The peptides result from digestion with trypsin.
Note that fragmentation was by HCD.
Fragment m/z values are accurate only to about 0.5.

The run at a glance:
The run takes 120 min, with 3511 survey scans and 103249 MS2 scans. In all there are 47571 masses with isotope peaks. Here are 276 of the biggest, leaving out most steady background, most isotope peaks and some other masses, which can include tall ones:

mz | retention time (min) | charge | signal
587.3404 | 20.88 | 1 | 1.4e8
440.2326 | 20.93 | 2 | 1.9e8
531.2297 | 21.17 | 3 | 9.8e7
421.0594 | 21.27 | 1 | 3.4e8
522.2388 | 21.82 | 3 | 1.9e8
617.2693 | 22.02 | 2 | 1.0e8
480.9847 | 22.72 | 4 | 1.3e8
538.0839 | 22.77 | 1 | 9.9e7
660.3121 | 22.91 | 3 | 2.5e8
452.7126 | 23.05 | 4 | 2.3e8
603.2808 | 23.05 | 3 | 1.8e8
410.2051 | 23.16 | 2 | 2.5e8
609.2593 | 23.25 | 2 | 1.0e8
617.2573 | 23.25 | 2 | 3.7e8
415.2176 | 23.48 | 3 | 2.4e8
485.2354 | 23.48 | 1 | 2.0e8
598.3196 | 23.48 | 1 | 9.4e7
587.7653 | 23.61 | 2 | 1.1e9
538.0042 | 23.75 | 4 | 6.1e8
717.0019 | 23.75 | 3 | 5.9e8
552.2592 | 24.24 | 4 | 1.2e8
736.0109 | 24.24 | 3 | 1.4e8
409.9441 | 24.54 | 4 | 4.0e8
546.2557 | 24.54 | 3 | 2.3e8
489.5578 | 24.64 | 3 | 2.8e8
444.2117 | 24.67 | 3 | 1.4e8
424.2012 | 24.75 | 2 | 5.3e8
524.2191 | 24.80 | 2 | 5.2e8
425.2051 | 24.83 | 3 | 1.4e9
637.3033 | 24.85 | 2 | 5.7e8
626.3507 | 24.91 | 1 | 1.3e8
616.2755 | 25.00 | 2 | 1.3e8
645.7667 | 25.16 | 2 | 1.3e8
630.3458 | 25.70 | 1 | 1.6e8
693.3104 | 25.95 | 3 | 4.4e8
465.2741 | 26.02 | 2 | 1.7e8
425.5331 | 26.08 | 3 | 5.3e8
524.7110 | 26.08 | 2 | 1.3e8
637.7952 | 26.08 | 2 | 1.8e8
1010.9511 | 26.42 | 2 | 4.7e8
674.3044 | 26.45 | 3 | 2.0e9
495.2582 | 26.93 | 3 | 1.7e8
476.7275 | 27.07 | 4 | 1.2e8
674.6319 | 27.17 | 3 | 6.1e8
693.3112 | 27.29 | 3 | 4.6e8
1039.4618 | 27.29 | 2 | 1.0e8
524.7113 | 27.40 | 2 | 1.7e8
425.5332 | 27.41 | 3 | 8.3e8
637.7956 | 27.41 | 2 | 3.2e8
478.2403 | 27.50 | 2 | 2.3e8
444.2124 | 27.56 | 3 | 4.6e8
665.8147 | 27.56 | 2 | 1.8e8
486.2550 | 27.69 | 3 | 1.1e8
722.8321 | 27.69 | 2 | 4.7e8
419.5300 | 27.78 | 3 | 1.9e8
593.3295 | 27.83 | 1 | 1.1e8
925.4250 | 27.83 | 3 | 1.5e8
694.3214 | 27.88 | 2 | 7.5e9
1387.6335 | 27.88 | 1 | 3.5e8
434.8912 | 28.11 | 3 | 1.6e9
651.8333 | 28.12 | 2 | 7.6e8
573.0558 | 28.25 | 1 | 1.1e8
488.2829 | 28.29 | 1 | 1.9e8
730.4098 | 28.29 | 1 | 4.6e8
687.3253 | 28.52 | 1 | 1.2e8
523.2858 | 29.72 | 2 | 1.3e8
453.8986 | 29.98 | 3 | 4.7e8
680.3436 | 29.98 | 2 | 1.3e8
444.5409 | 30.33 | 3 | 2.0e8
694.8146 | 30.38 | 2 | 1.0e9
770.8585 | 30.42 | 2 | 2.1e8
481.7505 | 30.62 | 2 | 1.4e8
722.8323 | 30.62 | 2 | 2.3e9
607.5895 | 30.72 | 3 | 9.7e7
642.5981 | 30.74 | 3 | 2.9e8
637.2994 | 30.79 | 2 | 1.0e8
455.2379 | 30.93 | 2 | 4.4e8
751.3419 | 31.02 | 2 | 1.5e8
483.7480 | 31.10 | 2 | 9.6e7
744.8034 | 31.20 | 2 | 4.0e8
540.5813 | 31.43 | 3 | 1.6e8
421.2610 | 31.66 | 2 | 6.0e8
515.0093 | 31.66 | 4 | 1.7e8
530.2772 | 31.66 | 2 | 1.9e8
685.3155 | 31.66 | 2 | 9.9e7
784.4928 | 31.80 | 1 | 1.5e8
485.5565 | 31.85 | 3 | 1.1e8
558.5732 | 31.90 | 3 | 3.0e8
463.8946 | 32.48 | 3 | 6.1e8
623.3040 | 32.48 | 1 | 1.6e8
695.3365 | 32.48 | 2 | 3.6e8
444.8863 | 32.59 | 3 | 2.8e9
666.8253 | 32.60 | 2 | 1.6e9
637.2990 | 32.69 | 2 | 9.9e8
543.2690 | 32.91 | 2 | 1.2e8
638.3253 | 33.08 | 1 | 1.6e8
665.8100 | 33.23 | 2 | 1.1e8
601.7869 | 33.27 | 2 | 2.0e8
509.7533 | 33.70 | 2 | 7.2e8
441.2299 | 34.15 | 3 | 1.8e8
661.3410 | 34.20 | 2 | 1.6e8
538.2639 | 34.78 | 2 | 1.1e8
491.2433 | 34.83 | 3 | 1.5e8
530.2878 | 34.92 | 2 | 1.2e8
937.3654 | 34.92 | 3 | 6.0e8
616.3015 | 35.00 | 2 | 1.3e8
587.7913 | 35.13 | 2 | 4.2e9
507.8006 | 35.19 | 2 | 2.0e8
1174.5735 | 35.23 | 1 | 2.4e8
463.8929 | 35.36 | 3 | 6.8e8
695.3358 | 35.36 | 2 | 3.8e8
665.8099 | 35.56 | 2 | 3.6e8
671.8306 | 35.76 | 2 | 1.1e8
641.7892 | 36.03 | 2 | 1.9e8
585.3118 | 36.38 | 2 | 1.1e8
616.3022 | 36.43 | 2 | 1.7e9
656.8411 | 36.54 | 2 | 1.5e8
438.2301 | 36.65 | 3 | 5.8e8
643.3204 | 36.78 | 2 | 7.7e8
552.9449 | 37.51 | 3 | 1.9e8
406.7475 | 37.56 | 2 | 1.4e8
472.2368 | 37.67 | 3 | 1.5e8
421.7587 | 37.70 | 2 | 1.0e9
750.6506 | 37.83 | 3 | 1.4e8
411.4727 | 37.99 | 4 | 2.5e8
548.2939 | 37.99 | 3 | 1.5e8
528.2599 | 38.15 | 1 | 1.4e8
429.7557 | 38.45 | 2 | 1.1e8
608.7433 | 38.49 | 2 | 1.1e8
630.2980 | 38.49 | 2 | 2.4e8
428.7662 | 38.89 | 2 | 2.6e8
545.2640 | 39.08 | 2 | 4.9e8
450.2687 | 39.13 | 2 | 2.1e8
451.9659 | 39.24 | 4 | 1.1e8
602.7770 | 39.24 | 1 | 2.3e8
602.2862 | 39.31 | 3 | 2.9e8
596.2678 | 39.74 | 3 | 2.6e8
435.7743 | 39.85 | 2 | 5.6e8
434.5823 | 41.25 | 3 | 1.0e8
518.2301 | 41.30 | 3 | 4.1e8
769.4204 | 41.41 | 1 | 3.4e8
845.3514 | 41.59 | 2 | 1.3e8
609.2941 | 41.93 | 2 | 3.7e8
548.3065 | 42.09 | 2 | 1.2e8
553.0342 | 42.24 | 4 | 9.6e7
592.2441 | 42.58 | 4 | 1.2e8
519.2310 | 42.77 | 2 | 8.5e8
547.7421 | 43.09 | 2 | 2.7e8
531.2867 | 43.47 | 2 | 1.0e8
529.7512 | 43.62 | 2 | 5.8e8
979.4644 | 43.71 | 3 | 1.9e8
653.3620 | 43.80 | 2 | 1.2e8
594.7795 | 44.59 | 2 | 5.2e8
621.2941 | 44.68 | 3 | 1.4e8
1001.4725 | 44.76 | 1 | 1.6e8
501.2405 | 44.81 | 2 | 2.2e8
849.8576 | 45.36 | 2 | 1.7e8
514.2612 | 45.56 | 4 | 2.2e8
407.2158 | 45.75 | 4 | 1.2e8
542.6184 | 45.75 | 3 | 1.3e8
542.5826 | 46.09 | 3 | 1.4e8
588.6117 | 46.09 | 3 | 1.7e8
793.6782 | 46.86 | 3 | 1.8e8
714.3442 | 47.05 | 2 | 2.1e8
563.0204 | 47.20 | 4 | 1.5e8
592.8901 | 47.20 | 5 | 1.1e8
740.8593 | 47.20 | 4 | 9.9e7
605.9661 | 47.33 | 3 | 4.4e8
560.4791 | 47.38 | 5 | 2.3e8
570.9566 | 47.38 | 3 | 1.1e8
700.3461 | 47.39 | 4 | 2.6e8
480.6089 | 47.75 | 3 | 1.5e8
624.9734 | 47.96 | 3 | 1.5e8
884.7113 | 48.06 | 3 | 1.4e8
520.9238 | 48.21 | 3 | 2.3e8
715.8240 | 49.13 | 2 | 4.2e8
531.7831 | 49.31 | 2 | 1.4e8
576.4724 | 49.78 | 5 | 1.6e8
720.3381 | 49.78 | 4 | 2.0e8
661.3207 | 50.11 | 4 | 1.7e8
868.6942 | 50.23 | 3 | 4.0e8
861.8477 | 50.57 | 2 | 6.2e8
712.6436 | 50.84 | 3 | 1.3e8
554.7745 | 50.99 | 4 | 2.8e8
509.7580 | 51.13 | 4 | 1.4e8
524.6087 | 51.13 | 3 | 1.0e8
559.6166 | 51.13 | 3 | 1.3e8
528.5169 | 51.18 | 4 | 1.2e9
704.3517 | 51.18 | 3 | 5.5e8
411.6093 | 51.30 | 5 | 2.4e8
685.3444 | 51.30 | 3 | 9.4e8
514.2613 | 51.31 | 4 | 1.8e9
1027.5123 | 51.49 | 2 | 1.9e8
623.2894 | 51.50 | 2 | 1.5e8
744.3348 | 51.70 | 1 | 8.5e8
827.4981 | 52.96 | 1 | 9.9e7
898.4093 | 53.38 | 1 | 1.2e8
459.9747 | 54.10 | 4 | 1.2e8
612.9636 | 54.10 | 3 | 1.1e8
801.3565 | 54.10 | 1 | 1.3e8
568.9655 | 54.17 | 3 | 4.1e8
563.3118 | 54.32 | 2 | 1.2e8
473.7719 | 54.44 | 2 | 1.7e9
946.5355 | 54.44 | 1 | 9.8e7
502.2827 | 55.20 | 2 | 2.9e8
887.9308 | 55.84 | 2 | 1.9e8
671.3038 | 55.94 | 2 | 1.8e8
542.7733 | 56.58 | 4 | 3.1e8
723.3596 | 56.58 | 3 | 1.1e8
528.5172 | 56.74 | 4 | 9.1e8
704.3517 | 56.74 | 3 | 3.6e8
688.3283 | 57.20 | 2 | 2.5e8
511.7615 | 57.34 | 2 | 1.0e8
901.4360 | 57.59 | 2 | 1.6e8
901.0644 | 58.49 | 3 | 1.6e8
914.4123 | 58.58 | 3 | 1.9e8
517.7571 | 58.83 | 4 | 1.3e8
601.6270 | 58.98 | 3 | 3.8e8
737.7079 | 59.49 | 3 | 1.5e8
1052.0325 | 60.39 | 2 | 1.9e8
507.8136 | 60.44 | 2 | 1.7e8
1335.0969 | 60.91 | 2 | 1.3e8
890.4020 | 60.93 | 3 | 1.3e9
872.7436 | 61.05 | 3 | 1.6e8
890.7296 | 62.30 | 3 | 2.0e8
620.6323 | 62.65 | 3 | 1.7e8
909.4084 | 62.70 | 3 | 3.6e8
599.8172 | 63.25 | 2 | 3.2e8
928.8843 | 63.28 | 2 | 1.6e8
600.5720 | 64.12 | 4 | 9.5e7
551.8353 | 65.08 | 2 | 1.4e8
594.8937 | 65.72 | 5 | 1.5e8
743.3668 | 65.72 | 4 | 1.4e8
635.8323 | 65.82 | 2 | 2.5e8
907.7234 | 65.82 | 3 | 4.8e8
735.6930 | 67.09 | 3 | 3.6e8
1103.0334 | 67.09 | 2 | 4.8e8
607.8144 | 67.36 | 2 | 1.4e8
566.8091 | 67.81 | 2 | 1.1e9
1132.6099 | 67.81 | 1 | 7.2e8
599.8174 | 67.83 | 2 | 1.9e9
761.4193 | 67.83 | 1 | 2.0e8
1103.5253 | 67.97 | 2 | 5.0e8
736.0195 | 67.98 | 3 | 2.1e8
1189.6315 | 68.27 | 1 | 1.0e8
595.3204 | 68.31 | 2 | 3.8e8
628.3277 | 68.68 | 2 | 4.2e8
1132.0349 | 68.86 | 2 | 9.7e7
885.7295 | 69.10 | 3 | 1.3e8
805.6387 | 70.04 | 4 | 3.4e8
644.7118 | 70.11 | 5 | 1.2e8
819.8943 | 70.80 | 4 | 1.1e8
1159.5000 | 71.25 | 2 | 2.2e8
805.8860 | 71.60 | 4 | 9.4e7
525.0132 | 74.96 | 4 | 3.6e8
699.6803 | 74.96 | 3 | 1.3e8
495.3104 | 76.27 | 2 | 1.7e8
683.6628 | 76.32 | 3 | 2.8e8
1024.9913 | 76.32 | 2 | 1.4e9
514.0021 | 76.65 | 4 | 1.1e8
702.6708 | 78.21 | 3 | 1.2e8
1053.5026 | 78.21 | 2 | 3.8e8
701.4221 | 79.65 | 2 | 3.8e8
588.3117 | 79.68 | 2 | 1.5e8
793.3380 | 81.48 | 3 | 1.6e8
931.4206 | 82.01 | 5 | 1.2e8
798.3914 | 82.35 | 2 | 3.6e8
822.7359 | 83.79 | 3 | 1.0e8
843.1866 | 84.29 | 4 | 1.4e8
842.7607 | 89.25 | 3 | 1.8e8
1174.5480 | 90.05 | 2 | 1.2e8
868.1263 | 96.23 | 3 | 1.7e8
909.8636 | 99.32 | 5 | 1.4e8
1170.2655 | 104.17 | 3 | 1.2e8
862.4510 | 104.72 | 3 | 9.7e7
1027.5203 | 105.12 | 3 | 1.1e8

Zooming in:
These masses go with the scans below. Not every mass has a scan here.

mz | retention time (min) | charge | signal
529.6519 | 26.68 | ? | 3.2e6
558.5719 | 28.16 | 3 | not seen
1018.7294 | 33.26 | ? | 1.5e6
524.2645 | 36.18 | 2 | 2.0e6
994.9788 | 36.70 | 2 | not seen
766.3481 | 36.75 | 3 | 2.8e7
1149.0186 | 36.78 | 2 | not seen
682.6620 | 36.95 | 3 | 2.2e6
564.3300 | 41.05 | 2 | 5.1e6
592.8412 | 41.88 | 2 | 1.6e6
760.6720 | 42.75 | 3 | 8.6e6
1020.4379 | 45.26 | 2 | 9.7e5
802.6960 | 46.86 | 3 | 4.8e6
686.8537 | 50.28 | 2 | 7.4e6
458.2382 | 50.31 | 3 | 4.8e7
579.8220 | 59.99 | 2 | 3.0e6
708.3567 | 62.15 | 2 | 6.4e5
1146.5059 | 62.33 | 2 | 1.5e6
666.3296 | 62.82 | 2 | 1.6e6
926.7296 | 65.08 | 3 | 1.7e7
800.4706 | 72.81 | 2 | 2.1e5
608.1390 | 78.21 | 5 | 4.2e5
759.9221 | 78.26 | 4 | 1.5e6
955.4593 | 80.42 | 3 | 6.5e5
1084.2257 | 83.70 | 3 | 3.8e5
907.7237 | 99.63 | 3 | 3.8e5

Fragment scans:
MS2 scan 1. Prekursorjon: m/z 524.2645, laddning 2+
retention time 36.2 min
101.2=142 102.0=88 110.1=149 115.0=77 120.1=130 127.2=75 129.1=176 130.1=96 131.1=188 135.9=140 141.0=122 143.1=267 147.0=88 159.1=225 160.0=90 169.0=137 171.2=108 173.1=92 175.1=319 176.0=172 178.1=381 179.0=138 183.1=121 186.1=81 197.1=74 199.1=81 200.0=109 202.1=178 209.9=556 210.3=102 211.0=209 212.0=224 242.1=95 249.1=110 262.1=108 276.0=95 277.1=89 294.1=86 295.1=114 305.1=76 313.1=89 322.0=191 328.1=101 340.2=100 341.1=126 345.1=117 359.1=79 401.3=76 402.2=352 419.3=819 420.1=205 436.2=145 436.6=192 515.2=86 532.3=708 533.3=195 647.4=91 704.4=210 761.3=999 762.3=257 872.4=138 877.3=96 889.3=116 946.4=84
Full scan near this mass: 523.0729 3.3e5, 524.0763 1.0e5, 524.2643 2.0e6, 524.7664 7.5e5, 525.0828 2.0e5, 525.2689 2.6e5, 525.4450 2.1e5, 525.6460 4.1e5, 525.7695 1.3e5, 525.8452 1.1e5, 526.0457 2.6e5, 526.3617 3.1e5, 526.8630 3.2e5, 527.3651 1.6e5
Peaks accounted for:
ion	m/z
y1 +R	175.1
y3 +PF	419.3
y4 +I	532.3
y5 +D	647.4
y6 +G	704.4
y7 +G	761.3
y8 +Q	889.3
y9 +G	946.4
b2 +TG	159.1
y2-NH3	305.1
y3-NH3	402.2
y8-NH3	872.4
b2-H2O	141.0
a2	131.1
prec-H2O²⁺	515.2
immonium F	120.1
y3+i	420.1
y4+i	533.3
y7+i	762.3
Sequence: TGQGGDIPFR
Match probability: 0.99

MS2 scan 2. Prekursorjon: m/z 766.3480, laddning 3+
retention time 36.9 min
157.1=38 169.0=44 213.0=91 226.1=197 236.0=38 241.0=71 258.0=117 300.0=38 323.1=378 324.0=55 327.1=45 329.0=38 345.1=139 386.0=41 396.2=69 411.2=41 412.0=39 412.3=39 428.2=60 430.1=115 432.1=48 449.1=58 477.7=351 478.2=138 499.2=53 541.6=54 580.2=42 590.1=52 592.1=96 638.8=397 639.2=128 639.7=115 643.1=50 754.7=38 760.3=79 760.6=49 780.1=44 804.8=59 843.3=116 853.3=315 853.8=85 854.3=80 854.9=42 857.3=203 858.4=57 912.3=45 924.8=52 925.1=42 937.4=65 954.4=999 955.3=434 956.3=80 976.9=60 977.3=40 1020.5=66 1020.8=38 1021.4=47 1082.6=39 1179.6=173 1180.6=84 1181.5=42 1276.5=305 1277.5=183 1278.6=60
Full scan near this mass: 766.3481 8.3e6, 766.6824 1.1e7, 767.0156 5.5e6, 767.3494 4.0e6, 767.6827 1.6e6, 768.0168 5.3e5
Peaks accounted for:
ion	m/z
y4	428.2
y5 +A	499.2
y8 +PTC[Carbamidomethyl]	857.3
y9 +P	954.4
y9²⁺	477.7
y10 +K	1082.6
y11 +P	1179.6
y12 +P	1276.5
y12²⁺	638.8
y15²⁺ +ATC[Carbamidomethyl]	804.8
y16²⁺ +P	853.3
y18²⁺ +SC[Carbamidomethyl]	976.9
y19²⁺ +S	1020.5
b2 +C[Carbamidomethyl]P	258.0
b3 +S	345.1
b4 +S	432.1
b5 +C[Carbamidomethyl]	592.1
y4-NH3	411.2
y9-NH3	937.4
b3-H2O	327.1
b8-H2O	843.3
y8+i	858.4
y9+i	955.3
y11+i	1180.6
y12+i	1277.5
Sequence: C[Carbamidomethyl]PSSC[Carbamidomethyl]PATC[Carbamidomethyl]PPKPPTC[Carbamidomethyl]APGVR
Match probability: 0.99

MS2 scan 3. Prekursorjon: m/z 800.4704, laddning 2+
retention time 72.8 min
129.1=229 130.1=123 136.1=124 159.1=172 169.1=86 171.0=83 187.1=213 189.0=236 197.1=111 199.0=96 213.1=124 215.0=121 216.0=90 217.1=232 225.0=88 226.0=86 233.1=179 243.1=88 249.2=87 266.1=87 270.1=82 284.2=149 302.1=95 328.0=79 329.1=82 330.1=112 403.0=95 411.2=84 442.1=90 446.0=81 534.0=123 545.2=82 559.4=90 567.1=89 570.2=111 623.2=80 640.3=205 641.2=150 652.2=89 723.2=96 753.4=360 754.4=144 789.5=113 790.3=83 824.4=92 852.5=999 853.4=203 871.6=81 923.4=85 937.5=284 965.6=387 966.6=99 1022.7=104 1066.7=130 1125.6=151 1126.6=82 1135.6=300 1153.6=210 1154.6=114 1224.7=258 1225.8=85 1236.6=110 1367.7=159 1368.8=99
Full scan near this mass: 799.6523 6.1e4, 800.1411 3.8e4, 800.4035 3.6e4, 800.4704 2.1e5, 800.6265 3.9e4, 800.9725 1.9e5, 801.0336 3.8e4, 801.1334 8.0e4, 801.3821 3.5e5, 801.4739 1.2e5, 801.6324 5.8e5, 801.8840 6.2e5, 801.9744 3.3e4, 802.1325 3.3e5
Peaks accounted for:
ion	m/z
y2 +TL	233.1
b2 +LV	213.1
b6	640.3
b7 +I	753.4
b8 +V	852.5
b9 +L	965.6
b10 +T	1066.7
b11 +S	1153.6
b13 +VD	1367.7
y2-H2O	215.0
y3-H2O	330.1
b6-NH3	623.2
b11-H2O	1135.6
a3	284.2
a9	937.5
a12	1224.7
b7+i	754.4
b8+i	853.4
b9+i	966.6
b11+i	1154.6
b13+i	1368.8
Sequence: LVVRGDIVLTSVDTL
Match probability: 0.99

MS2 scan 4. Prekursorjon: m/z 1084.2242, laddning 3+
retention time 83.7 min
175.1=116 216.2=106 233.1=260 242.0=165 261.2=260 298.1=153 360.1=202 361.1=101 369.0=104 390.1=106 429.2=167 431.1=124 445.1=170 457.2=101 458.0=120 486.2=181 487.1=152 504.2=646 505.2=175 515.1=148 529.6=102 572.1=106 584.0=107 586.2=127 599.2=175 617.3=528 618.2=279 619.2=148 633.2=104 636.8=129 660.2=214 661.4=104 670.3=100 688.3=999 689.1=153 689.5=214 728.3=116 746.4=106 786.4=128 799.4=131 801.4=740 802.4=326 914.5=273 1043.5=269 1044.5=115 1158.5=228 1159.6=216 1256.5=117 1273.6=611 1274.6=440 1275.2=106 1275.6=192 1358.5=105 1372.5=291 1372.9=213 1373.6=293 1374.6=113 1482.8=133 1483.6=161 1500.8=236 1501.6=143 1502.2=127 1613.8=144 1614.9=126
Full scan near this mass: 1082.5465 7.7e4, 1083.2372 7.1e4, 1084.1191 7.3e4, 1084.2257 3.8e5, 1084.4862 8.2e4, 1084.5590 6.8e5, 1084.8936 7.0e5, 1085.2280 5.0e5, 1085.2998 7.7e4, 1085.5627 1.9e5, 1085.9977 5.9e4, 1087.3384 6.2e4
Peaks accounted for:
ion	m/z
y1 +R	175.1
y3 +NT	390.1
y4 +N	504.2
y5 +I	617.3
y6 +A	688.3
y7 +I	801.4
y8 +I	914.5
y8²⁺	458.0
y9 +E	1043.5
y10 +D	1158.5
y11 +D	1273.6
y13 +QV	1500.8
y14 +L	1613.8
b2 +IF	261.2
b3 +V	360.1
b4 +A	431.1
b26²⁺	1372.9
y4-H2O	486.2
y5-H2O	599.2
y6-H2O	670.3
a2	233.1
y4+i	505.2
y5+i	618.2
y6+i	689.1
y7+i	802.4
y9+i	1044.5
y11+i	1274.6
y13+i	1501.6
y14+i	1614.9
Sequence: IFVASIEAGSPAEFSQLQVDDEIIAINNTR as its M+3 isotope
Match probability: 0.99

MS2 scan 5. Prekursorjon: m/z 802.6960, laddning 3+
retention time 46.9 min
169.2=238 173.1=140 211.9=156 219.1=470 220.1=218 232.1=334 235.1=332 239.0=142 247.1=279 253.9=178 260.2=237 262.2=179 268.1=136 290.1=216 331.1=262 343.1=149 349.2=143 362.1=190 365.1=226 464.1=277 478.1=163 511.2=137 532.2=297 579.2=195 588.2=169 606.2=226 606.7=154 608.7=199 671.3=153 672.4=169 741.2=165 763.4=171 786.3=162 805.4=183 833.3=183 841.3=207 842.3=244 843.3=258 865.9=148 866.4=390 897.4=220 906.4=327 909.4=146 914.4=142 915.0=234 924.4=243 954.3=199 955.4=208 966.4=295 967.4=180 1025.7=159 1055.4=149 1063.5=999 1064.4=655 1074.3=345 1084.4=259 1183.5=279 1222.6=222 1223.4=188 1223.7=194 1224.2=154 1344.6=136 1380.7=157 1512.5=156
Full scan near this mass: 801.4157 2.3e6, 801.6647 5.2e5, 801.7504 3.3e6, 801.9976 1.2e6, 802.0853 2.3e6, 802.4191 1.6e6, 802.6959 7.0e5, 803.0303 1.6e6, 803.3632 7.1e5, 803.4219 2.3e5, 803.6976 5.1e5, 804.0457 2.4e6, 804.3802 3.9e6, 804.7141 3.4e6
Peaks accounted for:
ion	m/z
y2 +SR	262.2
y3 +S	349.2
y4 +D	464.1
y8	909.4
y9 +G	966.4
y10 +P	1063.5
y10²⁺	532.2
y13 +C[Carbamidomethyl]EC[Carbamidomethyl]	1512.5
y19²⁺	1025.7
y20²⁺ +P	1074.3
b2 +C[Carbamidomethyl]V	260.2
b11	1183.5
b12²⁺ +C[Carbamidomethyl]	672.4
b17-H2O²⁺	906.4
a2	232.1
y15²⁺ or b16-H2O²⁺	842.3
y9+i	967.4
y10+i	1064.4
Sequence: C[Carbamidomethyl]VPRPGGAVC[Carbamidomethyl]EC[Carbamidomethyl]PGGFQLDSSR
Match probability: 0.99

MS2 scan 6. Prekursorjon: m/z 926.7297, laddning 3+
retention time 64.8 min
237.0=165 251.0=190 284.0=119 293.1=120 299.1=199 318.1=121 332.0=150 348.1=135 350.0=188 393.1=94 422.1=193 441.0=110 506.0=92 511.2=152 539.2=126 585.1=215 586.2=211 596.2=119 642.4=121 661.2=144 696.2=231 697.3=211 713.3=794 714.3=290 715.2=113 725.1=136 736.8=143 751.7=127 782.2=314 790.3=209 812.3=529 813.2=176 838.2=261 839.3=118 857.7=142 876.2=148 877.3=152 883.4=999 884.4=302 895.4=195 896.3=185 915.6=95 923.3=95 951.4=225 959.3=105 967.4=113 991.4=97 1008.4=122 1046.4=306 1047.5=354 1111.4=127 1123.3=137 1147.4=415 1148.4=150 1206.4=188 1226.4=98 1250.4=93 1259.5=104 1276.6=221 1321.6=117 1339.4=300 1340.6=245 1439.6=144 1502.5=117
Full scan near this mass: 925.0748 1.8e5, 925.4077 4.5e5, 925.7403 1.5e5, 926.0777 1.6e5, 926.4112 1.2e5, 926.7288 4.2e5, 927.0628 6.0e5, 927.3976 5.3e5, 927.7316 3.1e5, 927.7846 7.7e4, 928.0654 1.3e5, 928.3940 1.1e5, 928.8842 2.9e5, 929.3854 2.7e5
Peaks accounted for:
ion	m/z
y3 +SC[Carbamidomethyl]R	422.1
y4 +Y	585.1
y4²⁺	293.1
y5 +Q	713.3
y6 +V	812.3
y7 +A	883.4
y8 +Y	1046.4
y9 +T	1147.4
y10 +E	1276.6
y11 +Y	1439.6
b5	596.2
b6 +W	782.2
b7 +I	895.4
b8 +I	1008.4
b9 +D	1123.3
b11 +TD	1339.4
b12 +Y	1502.5
b12²⁺	751.7
y2-NH3	318.1
y10-NH3	1259.5
b8-NH3	991.4
b10-H2O	1206.4
y5+i	714.3
y6+i	813.2
y7+i	884.4
y9+i	1148.4
Sequence: GNDDH[Carbamidomethyl]WIIDTDYETYAVQYSC[Carbamidomethyl]R
Match probability: 0.25
Lower-ranked matches: GND[Carbamidomethyl]DHWIIDTDYETYAVQYSC[Carbamidomethyl]R - 0.20; GNDD[Carbamidomethyl]HWIIDTDYETYAVQYSC[Carbamidomethyl]R - 0.20; [Carbamidomethyl]-GNDDHWIIDTDYETYAVQYSC[Carbamidomethyl]R - 0.10; other - 0.25

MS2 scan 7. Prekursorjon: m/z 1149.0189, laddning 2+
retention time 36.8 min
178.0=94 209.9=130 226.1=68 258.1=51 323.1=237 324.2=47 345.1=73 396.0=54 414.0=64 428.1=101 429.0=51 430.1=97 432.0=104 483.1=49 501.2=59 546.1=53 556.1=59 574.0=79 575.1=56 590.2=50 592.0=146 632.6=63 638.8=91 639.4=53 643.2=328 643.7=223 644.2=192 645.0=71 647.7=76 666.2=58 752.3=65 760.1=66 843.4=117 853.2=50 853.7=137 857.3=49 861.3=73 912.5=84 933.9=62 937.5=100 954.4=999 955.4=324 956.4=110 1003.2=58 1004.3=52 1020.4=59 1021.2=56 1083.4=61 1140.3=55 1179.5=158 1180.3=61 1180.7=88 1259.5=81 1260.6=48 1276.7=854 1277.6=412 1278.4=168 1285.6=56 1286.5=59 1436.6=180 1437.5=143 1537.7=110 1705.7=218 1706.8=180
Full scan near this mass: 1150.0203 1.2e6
The same neutral mass as scan 2, in a different charge state and at about the same time. The peaks in common include that scan's y4, y8, y9, y11, y12, y12²⁺, y16²⁺ and y19²⁺.
Peaks accounted for:
ion	m/z
y4	428.1
y8	857.3
y9 +P	954.4
y11 +PK	1179.5
y11²⁺	590.2
y12 +P	1276.7
y12²⁺	638.8
y13 +C[Carbamidomethyl]	1436.6
y14 +T	1537.7
y16 +PA	1705.7
y16²⁺	853.7
y19²⁺ +SSC[Carbamidomethyl]	1020.4
b2 +C[Carbamidomethyl]P	258.1
b3 +S	345.1
b4 +S	432.0
b5 +C[Carbamidomethyl]	592.0
b7 +PA	760.1
b8 +T	861.3
b9 +C[Carbamidomethyl]	1021.2
y12-NH3	1259.5
b4-H2O	414.0
b5-H2O	574.0
b8-H2O	843.4
b9-H2O	1003.2
y9+i	955.4
y11+i	1180.3
y12-NH3+i	1260.6
y12+i	1277.6
y13+i	1437.5
y16+i	1706.8
Sequence: C[Carbamidomethyl]PSSC[Carbamidomethyl]PATC[Carbamidomethyl]PPKPPTC[Carbamidomethyl]APGVR
Match probability: 0.99

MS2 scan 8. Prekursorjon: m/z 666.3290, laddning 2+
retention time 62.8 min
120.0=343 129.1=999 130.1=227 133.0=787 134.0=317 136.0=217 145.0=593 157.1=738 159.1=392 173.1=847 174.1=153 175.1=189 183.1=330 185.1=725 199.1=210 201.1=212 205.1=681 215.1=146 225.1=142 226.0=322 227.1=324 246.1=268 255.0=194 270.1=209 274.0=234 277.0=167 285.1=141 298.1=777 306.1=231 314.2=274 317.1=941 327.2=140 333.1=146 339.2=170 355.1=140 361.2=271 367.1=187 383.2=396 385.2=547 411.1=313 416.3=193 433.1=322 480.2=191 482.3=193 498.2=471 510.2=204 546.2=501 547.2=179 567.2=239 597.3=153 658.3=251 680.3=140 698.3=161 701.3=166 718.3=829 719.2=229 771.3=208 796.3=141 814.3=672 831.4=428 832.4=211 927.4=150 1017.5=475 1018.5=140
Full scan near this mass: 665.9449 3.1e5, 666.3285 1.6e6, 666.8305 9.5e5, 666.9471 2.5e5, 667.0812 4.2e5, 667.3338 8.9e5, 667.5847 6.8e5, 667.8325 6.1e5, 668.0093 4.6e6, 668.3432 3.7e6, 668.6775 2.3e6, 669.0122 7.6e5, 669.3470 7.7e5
Peaks accounted for:
ion	m/z
y2 +AD	205.1
y3 +T	306.1
y7	718.3
b2 +GV	157.1
b3 +C[Carbamidomethyl]	317.1
b8	814.3
b9 +I	927.4
b8-H2O	796.3
a2	129.1
y7+i	719.2
Sequence: GVC[Carbamidomethyl]ISPEAIVTAD
Match probability: 0.99

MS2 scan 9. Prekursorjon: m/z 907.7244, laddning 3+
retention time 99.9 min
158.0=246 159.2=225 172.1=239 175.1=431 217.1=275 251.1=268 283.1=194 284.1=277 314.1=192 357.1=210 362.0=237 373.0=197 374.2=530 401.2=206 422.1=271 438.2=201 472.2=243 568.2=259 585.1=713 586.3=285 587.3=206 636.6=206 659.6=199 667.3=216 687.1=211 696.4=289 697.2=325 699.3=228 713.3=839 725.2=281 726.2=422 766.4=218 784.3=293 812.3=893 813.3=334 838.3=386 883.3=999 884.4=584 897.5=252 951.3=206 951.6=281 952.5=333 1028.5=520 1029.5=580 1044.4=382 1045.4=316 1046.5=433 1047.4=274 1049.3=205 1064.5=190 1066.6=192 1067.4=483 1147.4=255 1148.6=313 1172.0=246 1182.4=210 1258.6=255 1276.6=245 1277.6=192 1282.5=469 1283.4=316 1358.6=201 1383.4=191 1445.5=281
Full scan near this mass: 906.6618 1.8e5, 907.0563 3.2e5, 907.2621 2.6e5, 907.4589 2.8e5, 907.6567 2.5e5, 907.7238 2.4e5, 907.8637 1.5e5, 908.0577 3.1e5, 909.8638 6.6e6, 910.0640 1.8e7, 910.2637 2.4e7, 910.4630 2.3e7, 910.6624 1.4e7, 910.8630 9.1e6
Peaks accounted for:
ion	m/z
y1 +R	175.1
y3 +SC[Carbamidomethyl]	422.1
y4 +Y	585.1
y5 +Q	713.3
y5²⁺	357.1
y6 +V	812.3
y7 +A	883.3
y8 +Y	1046.5
y9 +T	1147.4
y10 +E	1276.6
b2 +GN	172.1
b6	725.2
b8 +II	951.3
b11 +DTD	1282.5
b12 +Y	1445.5
y1-NH3	158.0
y4-NH3	568.2
y10-H2O	1258.6
b9-NH3	1049.3
a6	697.2
b7 or b14²⁺	838.3
y4+i	586.3
y6+i	813.3
y7+i	884.4
y8+i	1047.4
y10+i	1277.6
b11+i	1283.4
Sequence: GNDDHWIIDTDYETYAVQYSC[Carbamidomethyl]R
Match probability: 0.99

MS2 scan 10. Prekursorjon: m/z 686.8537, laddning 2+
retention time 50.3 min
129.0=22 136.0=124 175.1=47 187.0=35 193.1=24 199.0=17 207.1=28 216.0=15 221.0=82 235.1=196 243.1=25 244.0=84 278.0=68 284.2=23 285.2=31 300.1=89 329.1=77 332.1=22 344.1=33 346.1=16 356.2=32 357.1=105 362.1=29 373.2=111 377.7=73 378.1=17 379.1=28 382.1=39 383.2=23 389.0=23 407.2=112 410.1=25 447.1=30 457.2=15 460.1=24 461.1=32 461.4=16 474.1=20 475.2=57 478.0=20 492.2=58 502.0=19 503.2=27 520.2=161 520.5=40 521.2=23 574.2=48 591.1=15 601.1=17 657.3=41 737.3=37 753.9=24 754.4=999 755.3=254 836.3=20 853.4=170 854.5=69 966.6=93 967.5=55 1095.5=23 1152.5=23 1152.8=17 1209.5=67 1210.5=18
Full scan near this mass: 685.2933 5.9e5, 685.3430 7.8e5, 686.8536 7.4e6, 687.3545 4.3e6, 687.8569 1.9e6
Peaks accounted for:
ion	m/z
y1 +R	175.1
y3 +PT	373.2
y5 +HF	657.3
y6 +P	754.4
y6²⁺	377.7
y8 +LV	966.6
y9 +E	1095.5
y11 +GG	1209.5
b2 +YG	221.0
b3 +G	278.0
b4 +E	407.2
y3-NH3	356.2
y6-NH3	737.3
b4-H2O	389.0
a2	193.1
a4	379.1
a5	492.2
b5 or y4	520.2
y7 or b8	853.4
y6+i	755.3
y8+i	967.5
y11+i	1210.5
Sequence: YGGELVPHFPTR
Match probability: 0.99

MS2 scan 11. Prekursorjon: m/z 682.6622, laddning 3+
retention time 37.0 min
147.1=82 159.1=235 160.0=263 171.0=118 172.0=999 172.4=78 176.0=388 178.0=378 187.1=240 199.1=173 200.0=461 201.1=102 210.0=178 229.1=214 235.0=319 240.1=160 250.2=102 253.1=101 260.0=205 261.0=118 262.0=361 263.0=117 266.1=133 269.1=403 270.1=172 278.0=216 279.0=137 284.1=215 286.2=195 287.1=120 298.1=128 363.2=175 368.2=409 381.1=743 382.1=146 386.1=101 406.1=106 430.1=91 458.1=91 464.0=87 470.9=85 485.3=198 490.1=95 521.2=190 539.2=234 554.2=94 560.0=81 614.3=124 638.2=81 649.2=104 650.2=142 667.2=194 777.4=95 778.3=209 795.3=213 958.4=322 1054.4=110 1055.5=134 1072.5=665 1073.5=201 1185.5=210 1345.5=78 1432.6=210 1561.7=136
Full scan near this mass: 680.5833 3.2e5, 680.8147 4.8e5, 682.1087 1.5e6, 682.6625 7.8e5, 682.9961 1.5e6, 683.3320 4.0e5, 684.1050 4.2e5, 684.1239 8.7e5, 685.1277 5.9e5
Peaks accounted for:
ion	m/z
y1 +K	147.1
y2 +H	284.1
y3 +P	381.1
y5 +GT	539.2
y6 +Q	667.2
y7 +Q	795.3
y8 +Y	958.4
y9 +N	1072.5
y10 +I	1185.5
y11 +C[Carbamidomethyl]	1345.5
y12 +S	1432.6
y13 +E	1561.7
y14³⁺ +V	554.2
b2 +[Carbamidomethyl]-AA	200.0
b4 +SV	386.1
b5 +V	485.3
b6 +E	614.3
y2-H2O	266.1
y3-H2O	363.2
y6-H2O	649.2
y6-NH3	650.2
y7-H2O	777.4
y7-NH3	778.3
b3-H2O	269.1
b4-H2O	368.2
a2	172.0
y5-H2O or y13³⁺	521.2
y3+i	382.1
y9+i	1073.5
Sequence: [Carbamidomethyl]-AASVVESC[Carbamidomethyl]INYQQGTPHK
Match probability: 0.75
Lower-ranked matches: other - 0.25

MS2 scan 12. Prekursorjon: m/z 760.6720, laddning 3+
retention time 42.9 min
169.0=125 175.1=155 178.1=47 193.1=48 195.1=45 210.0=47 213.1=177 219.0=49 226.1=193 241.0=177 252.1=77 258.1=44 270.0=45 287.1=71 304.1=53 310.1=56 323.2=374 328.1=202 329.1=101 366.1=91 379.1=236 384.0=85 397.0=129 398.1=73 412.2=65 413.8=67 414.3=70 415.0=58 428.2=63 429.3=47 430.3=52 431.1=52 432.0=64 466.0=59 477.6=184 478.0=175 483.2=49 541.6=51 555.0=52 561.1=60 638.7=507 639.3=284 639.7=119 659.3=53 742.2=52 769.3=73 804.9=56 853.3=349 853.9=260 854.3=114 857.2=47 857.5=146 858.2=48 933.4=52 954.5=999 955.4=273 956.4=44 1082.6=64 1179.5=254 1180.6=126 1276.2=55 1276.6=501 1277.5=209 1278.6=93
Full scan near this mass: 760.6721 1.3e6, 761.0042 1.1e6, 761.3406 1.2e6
Compared with scan 2, this peptide measures about 17.03 Da lighter. Shared peaks include scan 2's y9, y9²⁺, y10, y11, y12, y12²⁺, y15²⁺ and y16²⁺. Moved by the same mass: scan 2's b2 to 241.0, b3 to 328.1.
Peaks accounted for:
ion	m/z
y1 +R	175.1
y4 +PGV	428.2
y6 +C[Carbamidomethyl]A	659.3
y8 +PT	857.5
y9 +P	954.5
y9²⁺	478.0
y10 +K	1082.6
y11 +P	1179.5
y12 +P	1276.6
y12²⁺	638.7
y14²⁺ +TC[Carbamidomethyl]	769.3
y15²⁺ +A	804.9
y16²⁺ +P	853.3
y17²⁺ +C[Carbamidomethyl]	933.4
b2 +C[Pyro-carbamidomethyl]P	241.0
b3 +S	328.1
b3-H2O	310.1
b4-H2O	397.0
a2	213.1
y9+i	955.4
y11+i	1180.6
y12+i	1277.5
Sequence: C[Pyro-carbamidomethyl]PSSC[Carbamidomethyl]PATC[Carbamidomethyl]PPKPPTC[Carbamidomethyl]APGVR
Match probability: 0.75
Lower-ranked matches: other - 0.25

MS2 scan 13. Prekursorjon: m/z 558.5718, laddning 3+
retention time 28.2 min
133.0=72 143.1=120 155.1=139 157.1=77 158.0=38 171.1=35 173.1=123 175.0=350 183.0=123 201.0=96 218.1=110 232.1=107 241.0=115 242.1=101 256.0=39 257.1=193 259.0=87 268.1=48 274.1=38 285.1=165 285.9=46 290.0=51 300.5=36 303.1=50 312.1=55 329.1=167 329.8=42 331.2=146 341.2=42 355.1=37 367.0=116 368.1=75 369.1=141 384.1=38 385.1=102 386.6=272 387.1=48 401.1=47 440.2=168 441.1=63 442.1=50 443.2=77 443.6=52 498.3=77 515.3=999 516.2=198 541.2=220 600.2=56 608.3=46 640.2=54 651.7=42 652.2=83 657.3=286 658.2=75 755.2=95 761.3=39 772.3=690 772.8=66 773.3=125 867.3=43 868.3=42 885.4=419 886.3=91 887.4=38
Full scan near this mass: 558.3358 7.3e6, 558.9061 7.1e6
Peaks accounted for:
ion	m/z
y1 +R	175.0
y2 +G	232.1
y3 +H	369.1
y4 +A	440.2
y5 +C[Carbamidomethyl]	600.2
y6 +G	657.3
y6²⁺	329.1
y7 +D	772.3
y7²⁺	386.6
y8 +L	885.4
y11²⁺ +C[Carbamidomethyl]GI	608.3
y14²⁺ +AEE	772.8
b2 +EA	201.0
y6-NH3	640.2
y7-NH3	755.2
y8-H2O	867.3
b2-H2O	183.0
b3-H2O	312.1
a2	173.1
y8+i	886.3
Sequence: EAEEC[Carbamidomethyl]GILDGC[Carbamidomethyl]AHGR
Match probability: 0.99

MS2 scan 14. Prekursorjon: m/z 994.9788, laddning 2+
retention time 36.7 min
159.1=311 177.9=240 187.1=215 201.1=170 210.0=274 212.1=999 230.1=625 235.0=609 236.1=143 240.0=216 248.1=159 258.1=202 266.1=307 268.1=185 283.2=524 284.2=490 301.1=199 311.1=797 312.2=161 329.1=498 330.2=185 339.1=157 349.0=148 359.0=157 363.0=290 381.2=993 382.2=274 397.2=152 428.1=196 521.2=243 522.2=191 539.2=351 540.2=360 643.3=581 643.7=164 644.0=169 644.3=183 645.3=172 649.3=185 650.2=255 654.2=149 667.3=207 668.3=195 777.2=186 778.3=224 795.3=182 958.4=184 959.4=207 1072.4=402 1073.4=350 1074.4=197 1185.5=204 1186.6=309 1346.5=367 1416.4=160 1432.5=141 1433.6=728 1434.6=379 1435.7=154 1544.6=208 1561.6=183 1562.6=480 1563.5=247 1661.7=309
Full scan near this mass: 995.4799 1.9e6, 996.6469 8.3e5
Peaks accounted for:
ion	m/z
y3 +PHK	381.2
y5 +GT	539.2
y6 +Q	667.3
y7 +Q	795.3
y8 +Y	958.4
y9 +N	1072.4
y10 +I	1185.5
y12 +SC[Carbamidomethyl]	1432.5
y13 +E	1561.6
y17²⁺	959.4
b3 +AAS	230.1
b4 +V	329.1
b5 +V	428.1
y2-H2O	266.1
y3-H2O	363.0
y5-H2O	521.2
y6-H2O	649.3
y6-NH3	650.2
y7-NH3	778.3
y13-NH3	1544.6
b3-H2O	212.1
b4-H2O	311.1
b13-NH3	1433.6
a4	301.1
y3+i	382.2
b13-NH3+i	1434.6
Sequence: AASVVESC[Carbamidomethyl]INYQQGTPHK
Match probability: 0.99

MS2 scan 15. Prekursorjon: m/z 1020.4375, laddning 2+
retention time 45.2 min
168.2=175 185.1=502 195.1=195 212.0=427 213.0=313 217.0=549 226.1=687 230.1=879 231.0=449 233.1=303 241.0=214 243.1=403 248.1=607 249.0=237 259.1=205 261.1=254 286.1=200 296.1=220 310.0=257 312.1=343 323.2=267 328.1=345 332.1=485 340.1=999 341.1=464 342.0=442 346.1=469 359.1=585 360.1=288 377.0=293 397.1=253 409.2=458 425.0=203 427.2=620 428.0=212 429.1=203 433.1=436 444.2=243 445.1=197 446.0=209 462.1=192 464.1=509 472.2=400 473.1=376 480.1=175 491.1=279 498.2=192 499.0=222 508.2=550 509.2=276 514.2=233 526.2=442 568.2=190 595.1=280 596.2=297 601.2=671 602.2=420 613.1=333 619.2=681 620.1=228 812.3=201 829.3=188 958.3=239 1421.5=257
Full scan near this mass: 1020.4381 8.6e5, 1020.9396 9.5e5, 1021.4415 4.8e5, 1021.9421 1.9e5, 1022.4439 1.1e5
Peaks accounted for:
ion	m/z
y2 +DN	248.1
y4 +TD	464.1
y13	1421.5
b2 +QT	230.1
b3 +F	377.0
b5 +LE	619.2
b8 +PQN	958.3
y4-H2O	446.0
b2-H2O	212.0
b3-H2O	359.1
b4-H2O	472.2
b5-H2O	601.2
a4	462.1
b5+i	620.1
Sequence: QTFLEPQNSVSSEETDDN
Match probability: 0.90

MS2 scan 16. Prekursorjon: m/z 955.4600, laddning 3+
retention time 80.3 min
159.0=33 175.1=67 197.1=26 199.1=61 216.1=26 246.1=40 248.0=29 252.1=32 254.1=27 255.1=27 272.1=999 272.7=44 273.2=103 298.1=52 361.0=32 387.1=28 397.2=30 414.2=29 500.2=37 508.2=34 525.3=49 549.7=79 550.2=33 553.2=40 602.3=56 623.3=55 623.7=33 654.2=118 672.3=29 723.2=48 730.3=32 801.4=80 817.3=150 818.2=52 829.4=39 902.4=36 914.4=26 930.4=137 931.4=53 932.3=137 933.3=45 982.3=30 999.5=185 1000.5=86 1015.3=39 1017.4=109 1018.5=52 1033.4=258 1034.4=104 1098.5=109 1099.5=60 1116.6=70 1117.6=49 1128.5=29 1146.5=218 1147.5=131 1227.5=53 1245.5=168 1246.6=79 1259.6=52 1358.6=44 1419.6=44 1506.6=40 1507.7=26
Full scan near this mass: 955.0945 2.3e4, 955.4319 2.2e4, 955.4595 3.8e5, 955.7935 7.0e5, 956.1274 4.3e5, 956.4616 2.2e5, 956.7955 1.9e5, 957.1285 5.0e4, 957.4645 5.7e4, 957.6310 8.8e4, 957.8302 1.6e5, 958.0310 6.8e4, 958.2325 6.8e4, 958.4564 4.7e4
Peaks accounted for:
ion	m/z
y1 +R	175.1
y2 +P	272.1
y3 +D	387.1
y5 +TN	602.3
y6 +Q	730.3
y7 +S	817.3
y8 +D	932.3
y9 +T	1033.4
y10 +I	1146.5
y11 +I	1259.6
y12 +C[Carbamidomethyl]	1419.6
y13 +S	1506.6
b2 +TP	199.1
b3 +V	298.1
b4 +V	397.2
b5 +Q	525.3
b6 +E	654.2
b7 +F	801.4
b8 +E	930.4
b9 +S	1017.4
b10 +V	1116.6
b11 +E	1245.5
b12 +L	1358.6
y2-H2O	254.1
y2-NH3	255.1
y8-H2O	914.4
y10-H2O	1128.5
b5-NH3	508.2
b9-H2O	999.5
b10-H2O	1098.5
b11-H2O	1227.5
a8	902.4
y7+i	818.2
b8+i	931.4
y8+i	933.3
b9+i	1018.5
y9+i	1034.4
b10+i	1117.6
y10+i	1147.5
b11+i	1246.6
y13+i	1507.7
Sequence: TPVVQEFESVELSC[Carbamidomethyl]IITDSQTNDPR
Match probability: 0.99

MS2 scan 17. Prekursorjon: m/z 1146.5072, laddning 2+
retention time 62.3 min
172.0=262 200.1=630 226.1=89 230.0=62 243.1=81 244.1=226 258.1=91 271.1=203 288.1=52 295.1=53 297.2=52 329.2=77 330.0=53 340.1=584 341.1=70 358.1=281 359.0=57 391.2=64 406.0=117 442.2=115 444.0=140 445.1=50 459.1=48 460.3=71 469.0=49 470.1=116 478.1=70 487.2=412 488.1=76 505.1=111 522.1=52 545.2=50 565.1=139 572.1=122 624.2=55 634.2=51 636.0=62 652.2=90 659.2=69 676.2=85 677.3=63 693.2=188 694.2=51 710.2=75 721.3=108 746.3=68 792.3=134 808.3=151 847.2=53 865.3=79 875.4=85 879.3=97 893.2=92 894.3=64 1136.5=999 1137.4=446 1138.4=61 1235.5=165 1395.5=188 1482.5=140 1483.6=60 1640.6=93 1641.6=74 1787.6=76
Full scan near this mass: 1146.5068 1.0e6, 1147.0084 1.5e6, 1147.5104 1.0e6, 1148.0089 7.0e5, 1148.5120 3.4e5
Peaks accounted for:
ion	m/z
y2 +PK	244.1
y3 +F	391.2
y4 +S	478.1
y5 +S	565.1
y6 +Q	693.2
y7 +D	808.3
y10 +PC[Carbamidomethyl]A	1136.5
y11 +V	1235.5
y12 +C[Carbamidomethyl]	1395.5
y13 +S	1482.5
y15 +SA	1640.6
y16 +F	1787.6
b2 +[Carbamidomethyl]-AA	200.1
b3 +A	271.1
b4 +S	358.1
b5 +F	505.1
b6 +F	652.2
y2-H2O	226.1
y4-H2O	460.3
y6-NH3	676.2
b4-H2O	340.1
b5-H2O	487.2
b6-H2O	634.2
b7-H2O	721.3
b8-H2O	792.3
a2	172.0
a3	243.1
a6	624.2
y8 or b9-H2O	879.3
b4+i	359.0
y6+i	694.2
y13+i	1483.6
y15+i	1641.6
Sequence: [Carbamidomethyl]-AAASFFSASC[Carbamidomethyl]VPC[Carbamidomethyl]ADQSSFPK
Match probability: 0.70
Lower-ranked matches: other - 0.30

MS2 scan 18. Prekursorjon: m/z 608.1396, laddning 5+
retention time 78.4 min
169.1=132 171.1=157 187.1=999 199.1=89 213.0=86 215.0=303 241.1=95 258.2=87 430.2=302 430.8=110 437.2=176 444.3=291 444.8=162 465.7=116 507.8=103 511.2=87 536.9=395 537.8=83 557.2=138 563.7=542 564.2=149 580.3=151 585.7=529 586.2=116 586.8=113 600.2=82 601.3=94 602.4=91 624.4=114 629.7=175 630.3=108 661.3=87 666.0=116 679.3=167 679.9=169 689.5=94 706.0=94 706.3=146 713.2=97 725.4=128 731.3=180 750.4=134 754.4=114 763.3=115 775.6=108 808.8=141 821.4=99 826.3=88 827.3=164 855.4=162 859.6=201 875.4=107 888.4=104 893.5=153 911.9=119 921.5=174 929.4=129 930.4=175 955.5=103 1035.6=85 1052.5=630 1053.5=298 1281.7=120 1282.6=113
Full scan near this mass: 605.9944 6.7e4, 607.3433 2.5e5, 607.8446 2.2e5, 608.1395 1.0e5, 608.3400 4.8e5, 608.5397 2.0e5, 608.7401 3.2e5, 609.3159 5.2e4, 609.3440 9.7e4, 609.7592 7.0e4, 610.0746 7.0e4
Peaks accounted for:
ion	m/z
y5	557.2
y6 +R	713.2
y7 +L	826.3
y8 +E	955.5
y9 +P	1052.5
y11 +TK	1281.7
y15²⁺	855.4
y16²⁺ +L	911.9
b2 +DV	215.0
b7	754.4
b16³⁺	586.2
b17²⁺ +T	929.4
b21³⁺	775.6
a2	187.1
b6-H2O or b16-H2O³⁺	580.3
y9+i	1053.5
y11+i	1282.6
Sequence: DVVVGQRPLHLLEDAITKPELRPC[Carbamidomethyl]PAL
Match probability: 0.99

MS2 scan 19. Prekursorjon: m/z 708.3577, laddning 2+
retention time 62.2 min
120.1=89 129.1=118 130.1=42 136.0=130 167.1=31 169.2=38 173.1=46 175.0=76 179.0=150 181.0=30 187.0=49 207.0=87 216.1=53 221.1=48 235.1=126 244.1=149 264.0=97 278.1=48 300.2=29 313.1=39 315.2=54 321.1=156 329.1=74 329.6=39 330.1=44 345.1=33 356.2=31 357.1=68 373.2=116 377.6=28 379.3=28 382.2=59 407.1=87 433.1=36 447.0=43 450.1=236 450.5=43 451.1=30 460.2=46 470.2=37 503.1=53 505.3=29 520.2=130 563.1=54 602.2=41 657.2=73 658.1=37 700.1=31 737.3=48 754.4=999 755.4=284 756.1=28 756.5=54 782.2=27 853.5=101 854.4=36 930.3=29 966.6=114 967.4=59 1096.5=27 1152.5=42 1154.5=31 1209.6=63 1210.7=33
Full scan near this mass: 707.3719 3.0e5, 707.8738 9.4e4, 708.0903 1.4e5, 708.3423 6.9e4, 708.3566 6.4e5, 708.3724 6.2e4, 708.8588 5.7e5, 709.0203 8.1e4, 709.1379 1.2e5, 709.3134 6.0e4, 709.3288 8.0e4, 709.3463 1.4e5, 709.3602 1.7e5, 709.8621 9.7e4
Against scan 10, the neutral mass is about 43.01 Da heavier. Recurring here: that scan's y1, y3, y5, y6, y6²⁺, y8 and y11. Shifted by that mass: scan 10's b2 to 264.0, b3 to 321.1, b4 to 450.1.
Peaks accounted for:
ion	m/z
y1 +R	175.0
y3 +PT	373.2
y4 +F	520.2
y5 +H	657.2
y6 +P	754.4
y6²⁺	377.6
y7 +V	853.5
y8 +L	966.6
y10 +GE	1152.5
y11 +G	1209.6
b1 +[Carbamyl]-Y	207.0
b2 +G	264.0
b3 +G	321.1
b4 +E	450.1
b5 +L	563.1
y3-NH3	356.2
y4-NH3	503.1
y6-NH3	737.3
a1	179.0
immonium F	120.1
immonium Y	136.0
y5+i	658.1
y6+i	755.4
y7+i	854.4
y8+i	967.4
y11+i	1210.7
Sequence: [Carbamyl]-YGGELVPHFPTR
Match probability: 0.90

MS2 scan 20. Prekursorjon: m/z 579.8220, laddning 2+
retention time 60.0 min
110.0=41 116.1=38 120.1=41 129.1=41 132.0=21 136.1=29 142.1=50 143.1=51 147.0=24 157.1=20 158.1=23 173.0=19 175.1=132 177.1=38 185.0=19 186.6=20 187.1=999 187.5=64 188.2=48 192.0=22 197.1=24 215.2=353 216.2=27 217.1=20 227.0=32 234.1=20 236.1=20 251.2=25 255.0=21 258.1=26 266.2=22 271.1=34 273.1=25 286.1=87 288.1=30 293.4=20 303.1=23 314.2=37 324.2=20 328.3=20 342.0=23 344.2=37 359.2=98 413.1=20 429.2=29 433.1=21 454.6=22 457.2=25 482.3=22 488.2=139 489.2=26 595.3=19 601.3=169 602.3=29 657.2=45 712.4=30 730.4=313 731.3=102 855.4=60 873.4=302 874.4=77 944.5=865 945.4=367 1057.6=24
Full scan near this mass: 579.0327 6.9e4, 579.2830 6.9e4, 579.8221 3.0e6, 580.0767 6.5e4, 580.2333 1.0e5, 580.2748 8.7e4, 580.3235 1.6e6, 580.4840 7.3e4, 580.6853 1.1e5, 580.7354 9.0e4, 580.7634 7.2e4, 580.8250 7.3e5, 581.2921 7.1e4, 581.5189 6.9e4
Peaks accounted for:
ion	m/z
y1 +R	175.1
y2 +Q	303.1
y4²⁺ +VE	266.2
y5²⁺ +W	359.2
y6 +R	873.4
y7 +A	944.5
y8 +L	1057.6
b2 +TL	215.2
b3 +A	286.1
y1-H2O	157.1
y1-NH3	158.1
y6-H2O	855.4
b2-H2O	197.1
a2	187.1
a3	258.1
y6+i	874.4
y7+i	945.4
Sequence: TLARWVEQR
Match probability: 0.70
Lower-ranked matches: QAARELSVQR as its M+1 isotope - 0.05; TLAWRVEQR - 0.05; other - 0.20

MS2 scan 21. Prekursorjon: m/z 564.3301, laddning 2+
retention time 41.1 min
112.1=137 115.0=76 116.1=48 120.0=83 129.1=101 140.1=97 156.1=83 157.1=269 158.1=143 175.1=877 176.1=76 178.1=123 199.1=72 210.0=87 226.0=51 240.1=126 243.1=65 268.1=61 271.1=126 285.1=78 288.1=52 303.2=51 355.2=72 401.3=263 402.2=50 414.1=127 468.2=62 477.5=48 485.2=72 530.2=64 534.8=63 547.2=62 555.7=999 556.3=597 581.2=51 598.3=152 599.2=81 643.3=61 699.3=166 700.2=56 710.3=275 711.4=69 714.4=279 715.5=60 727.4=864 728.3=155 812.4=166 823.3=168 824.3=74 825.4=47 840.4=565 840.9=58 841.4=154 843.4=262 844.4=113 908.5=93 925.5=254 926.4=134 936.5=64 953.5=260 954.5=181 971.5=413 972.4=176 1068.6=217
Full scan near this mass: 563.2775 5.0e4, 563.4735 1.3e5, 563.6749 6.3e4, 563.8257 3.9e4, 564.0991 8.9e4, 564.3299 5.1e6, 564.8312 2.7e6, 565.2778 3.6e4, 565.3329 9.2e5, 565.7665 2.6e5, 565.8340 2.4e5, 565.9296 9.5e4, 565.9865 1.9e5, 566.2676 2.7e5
Peaks accounted for:
ion	m/z
y1 +R	175.1
y2 +I	288.1
y3 +L	401.3
y4 +E	530.2
y5 +L	643.3
y6 +A	714.4
y7 +E	843.4
y8 +Q	971.5
b2 +RQ	285.1
b3 +E	414.1
b4 +A	485.2
b4²⁺	243.1
b5 +L	598.3
b6 +E	727.4
b7 +L	840.4
b8 +I	953.5
y1-H2O	157.1
y2-NH3	271.1
b2-NH3	268.1
b4-NH3	468.2
b5-NH3	581.2
b6-NH3	710.3
b7-NH3	823.3
b8-NH3	936.5
a1	129.1
a6	699.3
a7	812.4
a8	925.5
prec-H2O²⁺	555.7
prec-NH3²⁺	556.3
y3+i	402.2
b6-NH3+i	711.4
y6+i	715.5
b6+i	728.3
b7-NH3+i	824.3
y7+i	844.4
y8+i	972.4
Sequence: RQEALELIR
Match probability: 0.99

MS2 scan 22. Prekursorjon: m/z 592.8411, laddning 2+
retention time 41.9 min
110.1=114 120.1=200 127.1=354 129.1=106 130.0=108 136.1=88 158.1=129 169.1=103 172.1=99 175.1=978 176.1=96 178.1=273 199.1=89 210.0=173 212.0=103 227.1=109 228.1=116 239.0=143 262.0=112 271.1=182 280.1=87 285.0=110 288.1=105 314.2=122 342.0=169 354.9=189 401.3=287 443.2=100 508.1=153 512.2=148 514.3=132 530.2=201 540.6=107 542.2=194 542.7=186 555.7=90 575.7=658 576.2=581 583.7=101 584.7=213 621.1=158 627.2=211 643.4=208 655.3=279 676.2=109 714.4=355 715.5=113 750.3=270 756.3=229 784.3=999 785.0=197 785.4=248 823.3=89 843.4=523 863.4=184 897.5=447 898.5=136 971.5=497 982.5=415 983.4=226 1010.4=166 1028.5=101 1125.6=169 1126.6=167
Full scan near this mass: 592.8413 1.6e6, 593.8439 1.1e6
Against scan 21, this peptide measures about 57.02 Da heavier. The peaks in common include that scan's y1, y2, y3, y4, y5, y6, y7 and y8. Moved by the same mass: scan 21's b2 to 342.0, b4 to 542.2, b5 to 655.3, b6 to 784.3, b7 to 897.5.
Peaks accounted for:
ion	m/z
y1 +R	175.1
y2 +I	288.1
y3 +L	401.3
y4 +E	530.2
y5 +L	643.4
y6 +A	714.4
y7 +E	843.4
y8 +Q	971.5
b2 +[Carbamidomethyl]-RQ	342.0
b4 +EA	542.2
b5 +L	655.3
b6 +E	784.3
b7 +L	897.5
b8 +I	1010.4
y2-NH3	271.1
a2	314.2
a3	443.2
a6	756.3
prec-H2O²⁺	583.7
y6+i	715.5
b7+i	898.5
Sequence: [Carbamidomethyl]-RQEALELIR
Match probability: 0.70
Lower-ranked matches: other - 0.30

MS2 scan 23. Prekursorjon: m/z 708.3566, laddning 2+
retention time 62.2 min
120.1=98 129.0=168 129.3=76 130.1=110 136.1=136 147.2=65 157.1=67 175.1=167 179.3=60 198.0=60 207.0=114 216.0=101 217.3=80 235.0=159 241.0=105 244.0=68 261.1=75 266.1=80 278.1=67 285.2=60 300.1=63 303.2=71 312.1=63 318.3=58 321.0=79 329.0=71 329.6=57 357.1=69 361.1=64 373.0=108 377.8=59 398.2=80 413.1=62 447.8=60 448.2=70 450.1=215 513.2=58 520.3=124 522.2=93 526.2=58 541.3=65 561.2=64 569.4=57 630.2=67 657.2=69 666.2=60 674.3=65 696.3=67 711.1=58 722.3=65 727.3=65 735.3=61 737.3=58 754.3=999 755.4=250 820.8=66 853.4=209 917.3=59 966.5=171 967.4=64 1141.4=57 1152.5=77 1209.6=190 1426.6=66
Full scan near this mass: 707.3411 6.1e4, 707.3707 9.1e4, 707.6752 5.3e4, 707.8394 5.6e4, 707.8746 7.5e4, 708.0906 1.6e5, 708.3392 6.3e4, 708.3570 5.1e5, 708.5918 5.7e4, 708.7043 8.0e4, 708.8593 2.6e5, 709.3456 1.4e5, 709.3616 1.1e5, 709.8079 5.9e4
The same precursor as scan 19 and at about the same time. The peaks in common include scan 19's y4, y5, y6, y6²⁺, y7, y8, y10 and y11.
Peaks accounted for:
ion	m/z
y1 +R	175.1
y3 +PT	373.0
y4 +F	520.3
y5 +H	657.2
y6 +P	754.3
y6²⁺	377.8
y7 +V	853.4
y8 +L	966.5
y10 +GE	1152.5
y11 +G	1209.6
b1 +[Carbamyl]-Y	207.0
b3 +GG	321.0
b4 +E	450.1
b9²⁺	522.2
y1-H2O	157.1
y6-NH3	737.3
b3-H2O	303.2
immonium F	120.1
immonium Y	136.1
y6+i	755.4
y8+i	967.4
Sequence: [Carbamyl]-YGGELVPHFPTR
Match probability: 0.90

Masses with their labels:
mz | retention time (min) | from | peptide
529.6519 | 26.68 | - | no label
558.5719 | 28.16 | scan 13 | EAEEC[Carbamidomethyl]GILDGC[Carbamidomethyl]AHGR
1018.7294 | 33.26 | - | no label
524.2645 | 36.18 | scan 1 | TGQGGDIPFR
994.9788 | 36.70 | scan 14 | AASVVESC[Carbamidomethyl]INYQQGTPHK
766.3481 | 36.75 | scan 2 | C[Carbamidomethyl]PSSC[Carbamidomethyl]PATC[Carbamidomethyl]PPKPPTC[Carbamidomethyl]APGVR
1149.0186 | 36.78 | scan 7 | C[Carbamidomethyl]PSSC[Carbamidomethyl]PATC[Carbamidomethyl]PPKPPTC[Carbamidomethyl]APGVR
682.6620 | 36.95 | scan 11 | [Carbamidomethyl]-AASVVESC[Carbamidomethyl]INYQQGTPHK (uncertain)
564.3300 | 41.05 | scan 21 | RQEALELIR
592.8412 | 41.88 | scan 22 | [Carbamidomethyl]-RQEALELIR (uncertain)
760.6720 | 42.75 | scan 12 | C[Pyro-carbamidomethyl]PSSC[Carbamidomethyl]PATC[Carbamidomethyl]PPKPPTC[Carbamidomethyl]APGVR (uncertain)
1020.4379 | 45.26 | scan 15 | QTFLEPQNSVSSEETDDN
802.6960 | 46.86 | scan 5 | C[Carbamidomethyl]VPRPGGAVC[Carbamidomethyl]EC[Carbamidomethyl]PGGFQLDSSR
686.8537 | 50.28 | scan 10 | YGGELVPHFPTR
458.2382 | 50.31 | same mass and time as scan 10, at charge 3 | YGGELVPHFPTR
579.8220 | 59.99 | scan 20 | TLARWVEQR (uncertain)
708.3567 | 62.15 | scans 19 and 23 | [Carbamyl]-YGGELVPHFPTR
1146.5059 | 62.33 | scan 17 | [Carbamidomethyl]-AAASFFSASC[Carbamidomethyl]VPC[Carbamidomethyl]ADQSSFPK (uncertain)
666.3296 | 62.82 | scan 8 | GVC[Carbamidomethyl]ISPEAIVTAD
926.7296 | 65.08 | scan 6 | GNDDH[Carbamidomethyl]WIIDTDYETYAVQYSC[Carbamidomethyl]R (only a guess)
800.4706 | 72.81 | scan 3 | LVVRGDIVLTSVDTL
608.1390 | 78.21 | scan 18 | DVVVGQRPLHLLEDAITKPELRPC[Carbamidomethyl]PAL
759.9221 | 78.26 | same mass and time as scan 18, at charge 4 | DVVVGQRPLHLLEDAITKPELRPC[Carbamidomethyl]PAL
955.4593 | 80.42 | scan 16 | TPVVQEFESVELSC[Carbamidomethyl]IITDSQTNDPR
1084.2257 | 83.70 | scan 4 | IFVASIEAGSPAEFSQLQVDDEIIAINNTR as its M+3 isotope
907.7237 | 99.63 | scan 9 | GNDDHWIIDTDYETYAVQYSC[Carbamidomethyl]R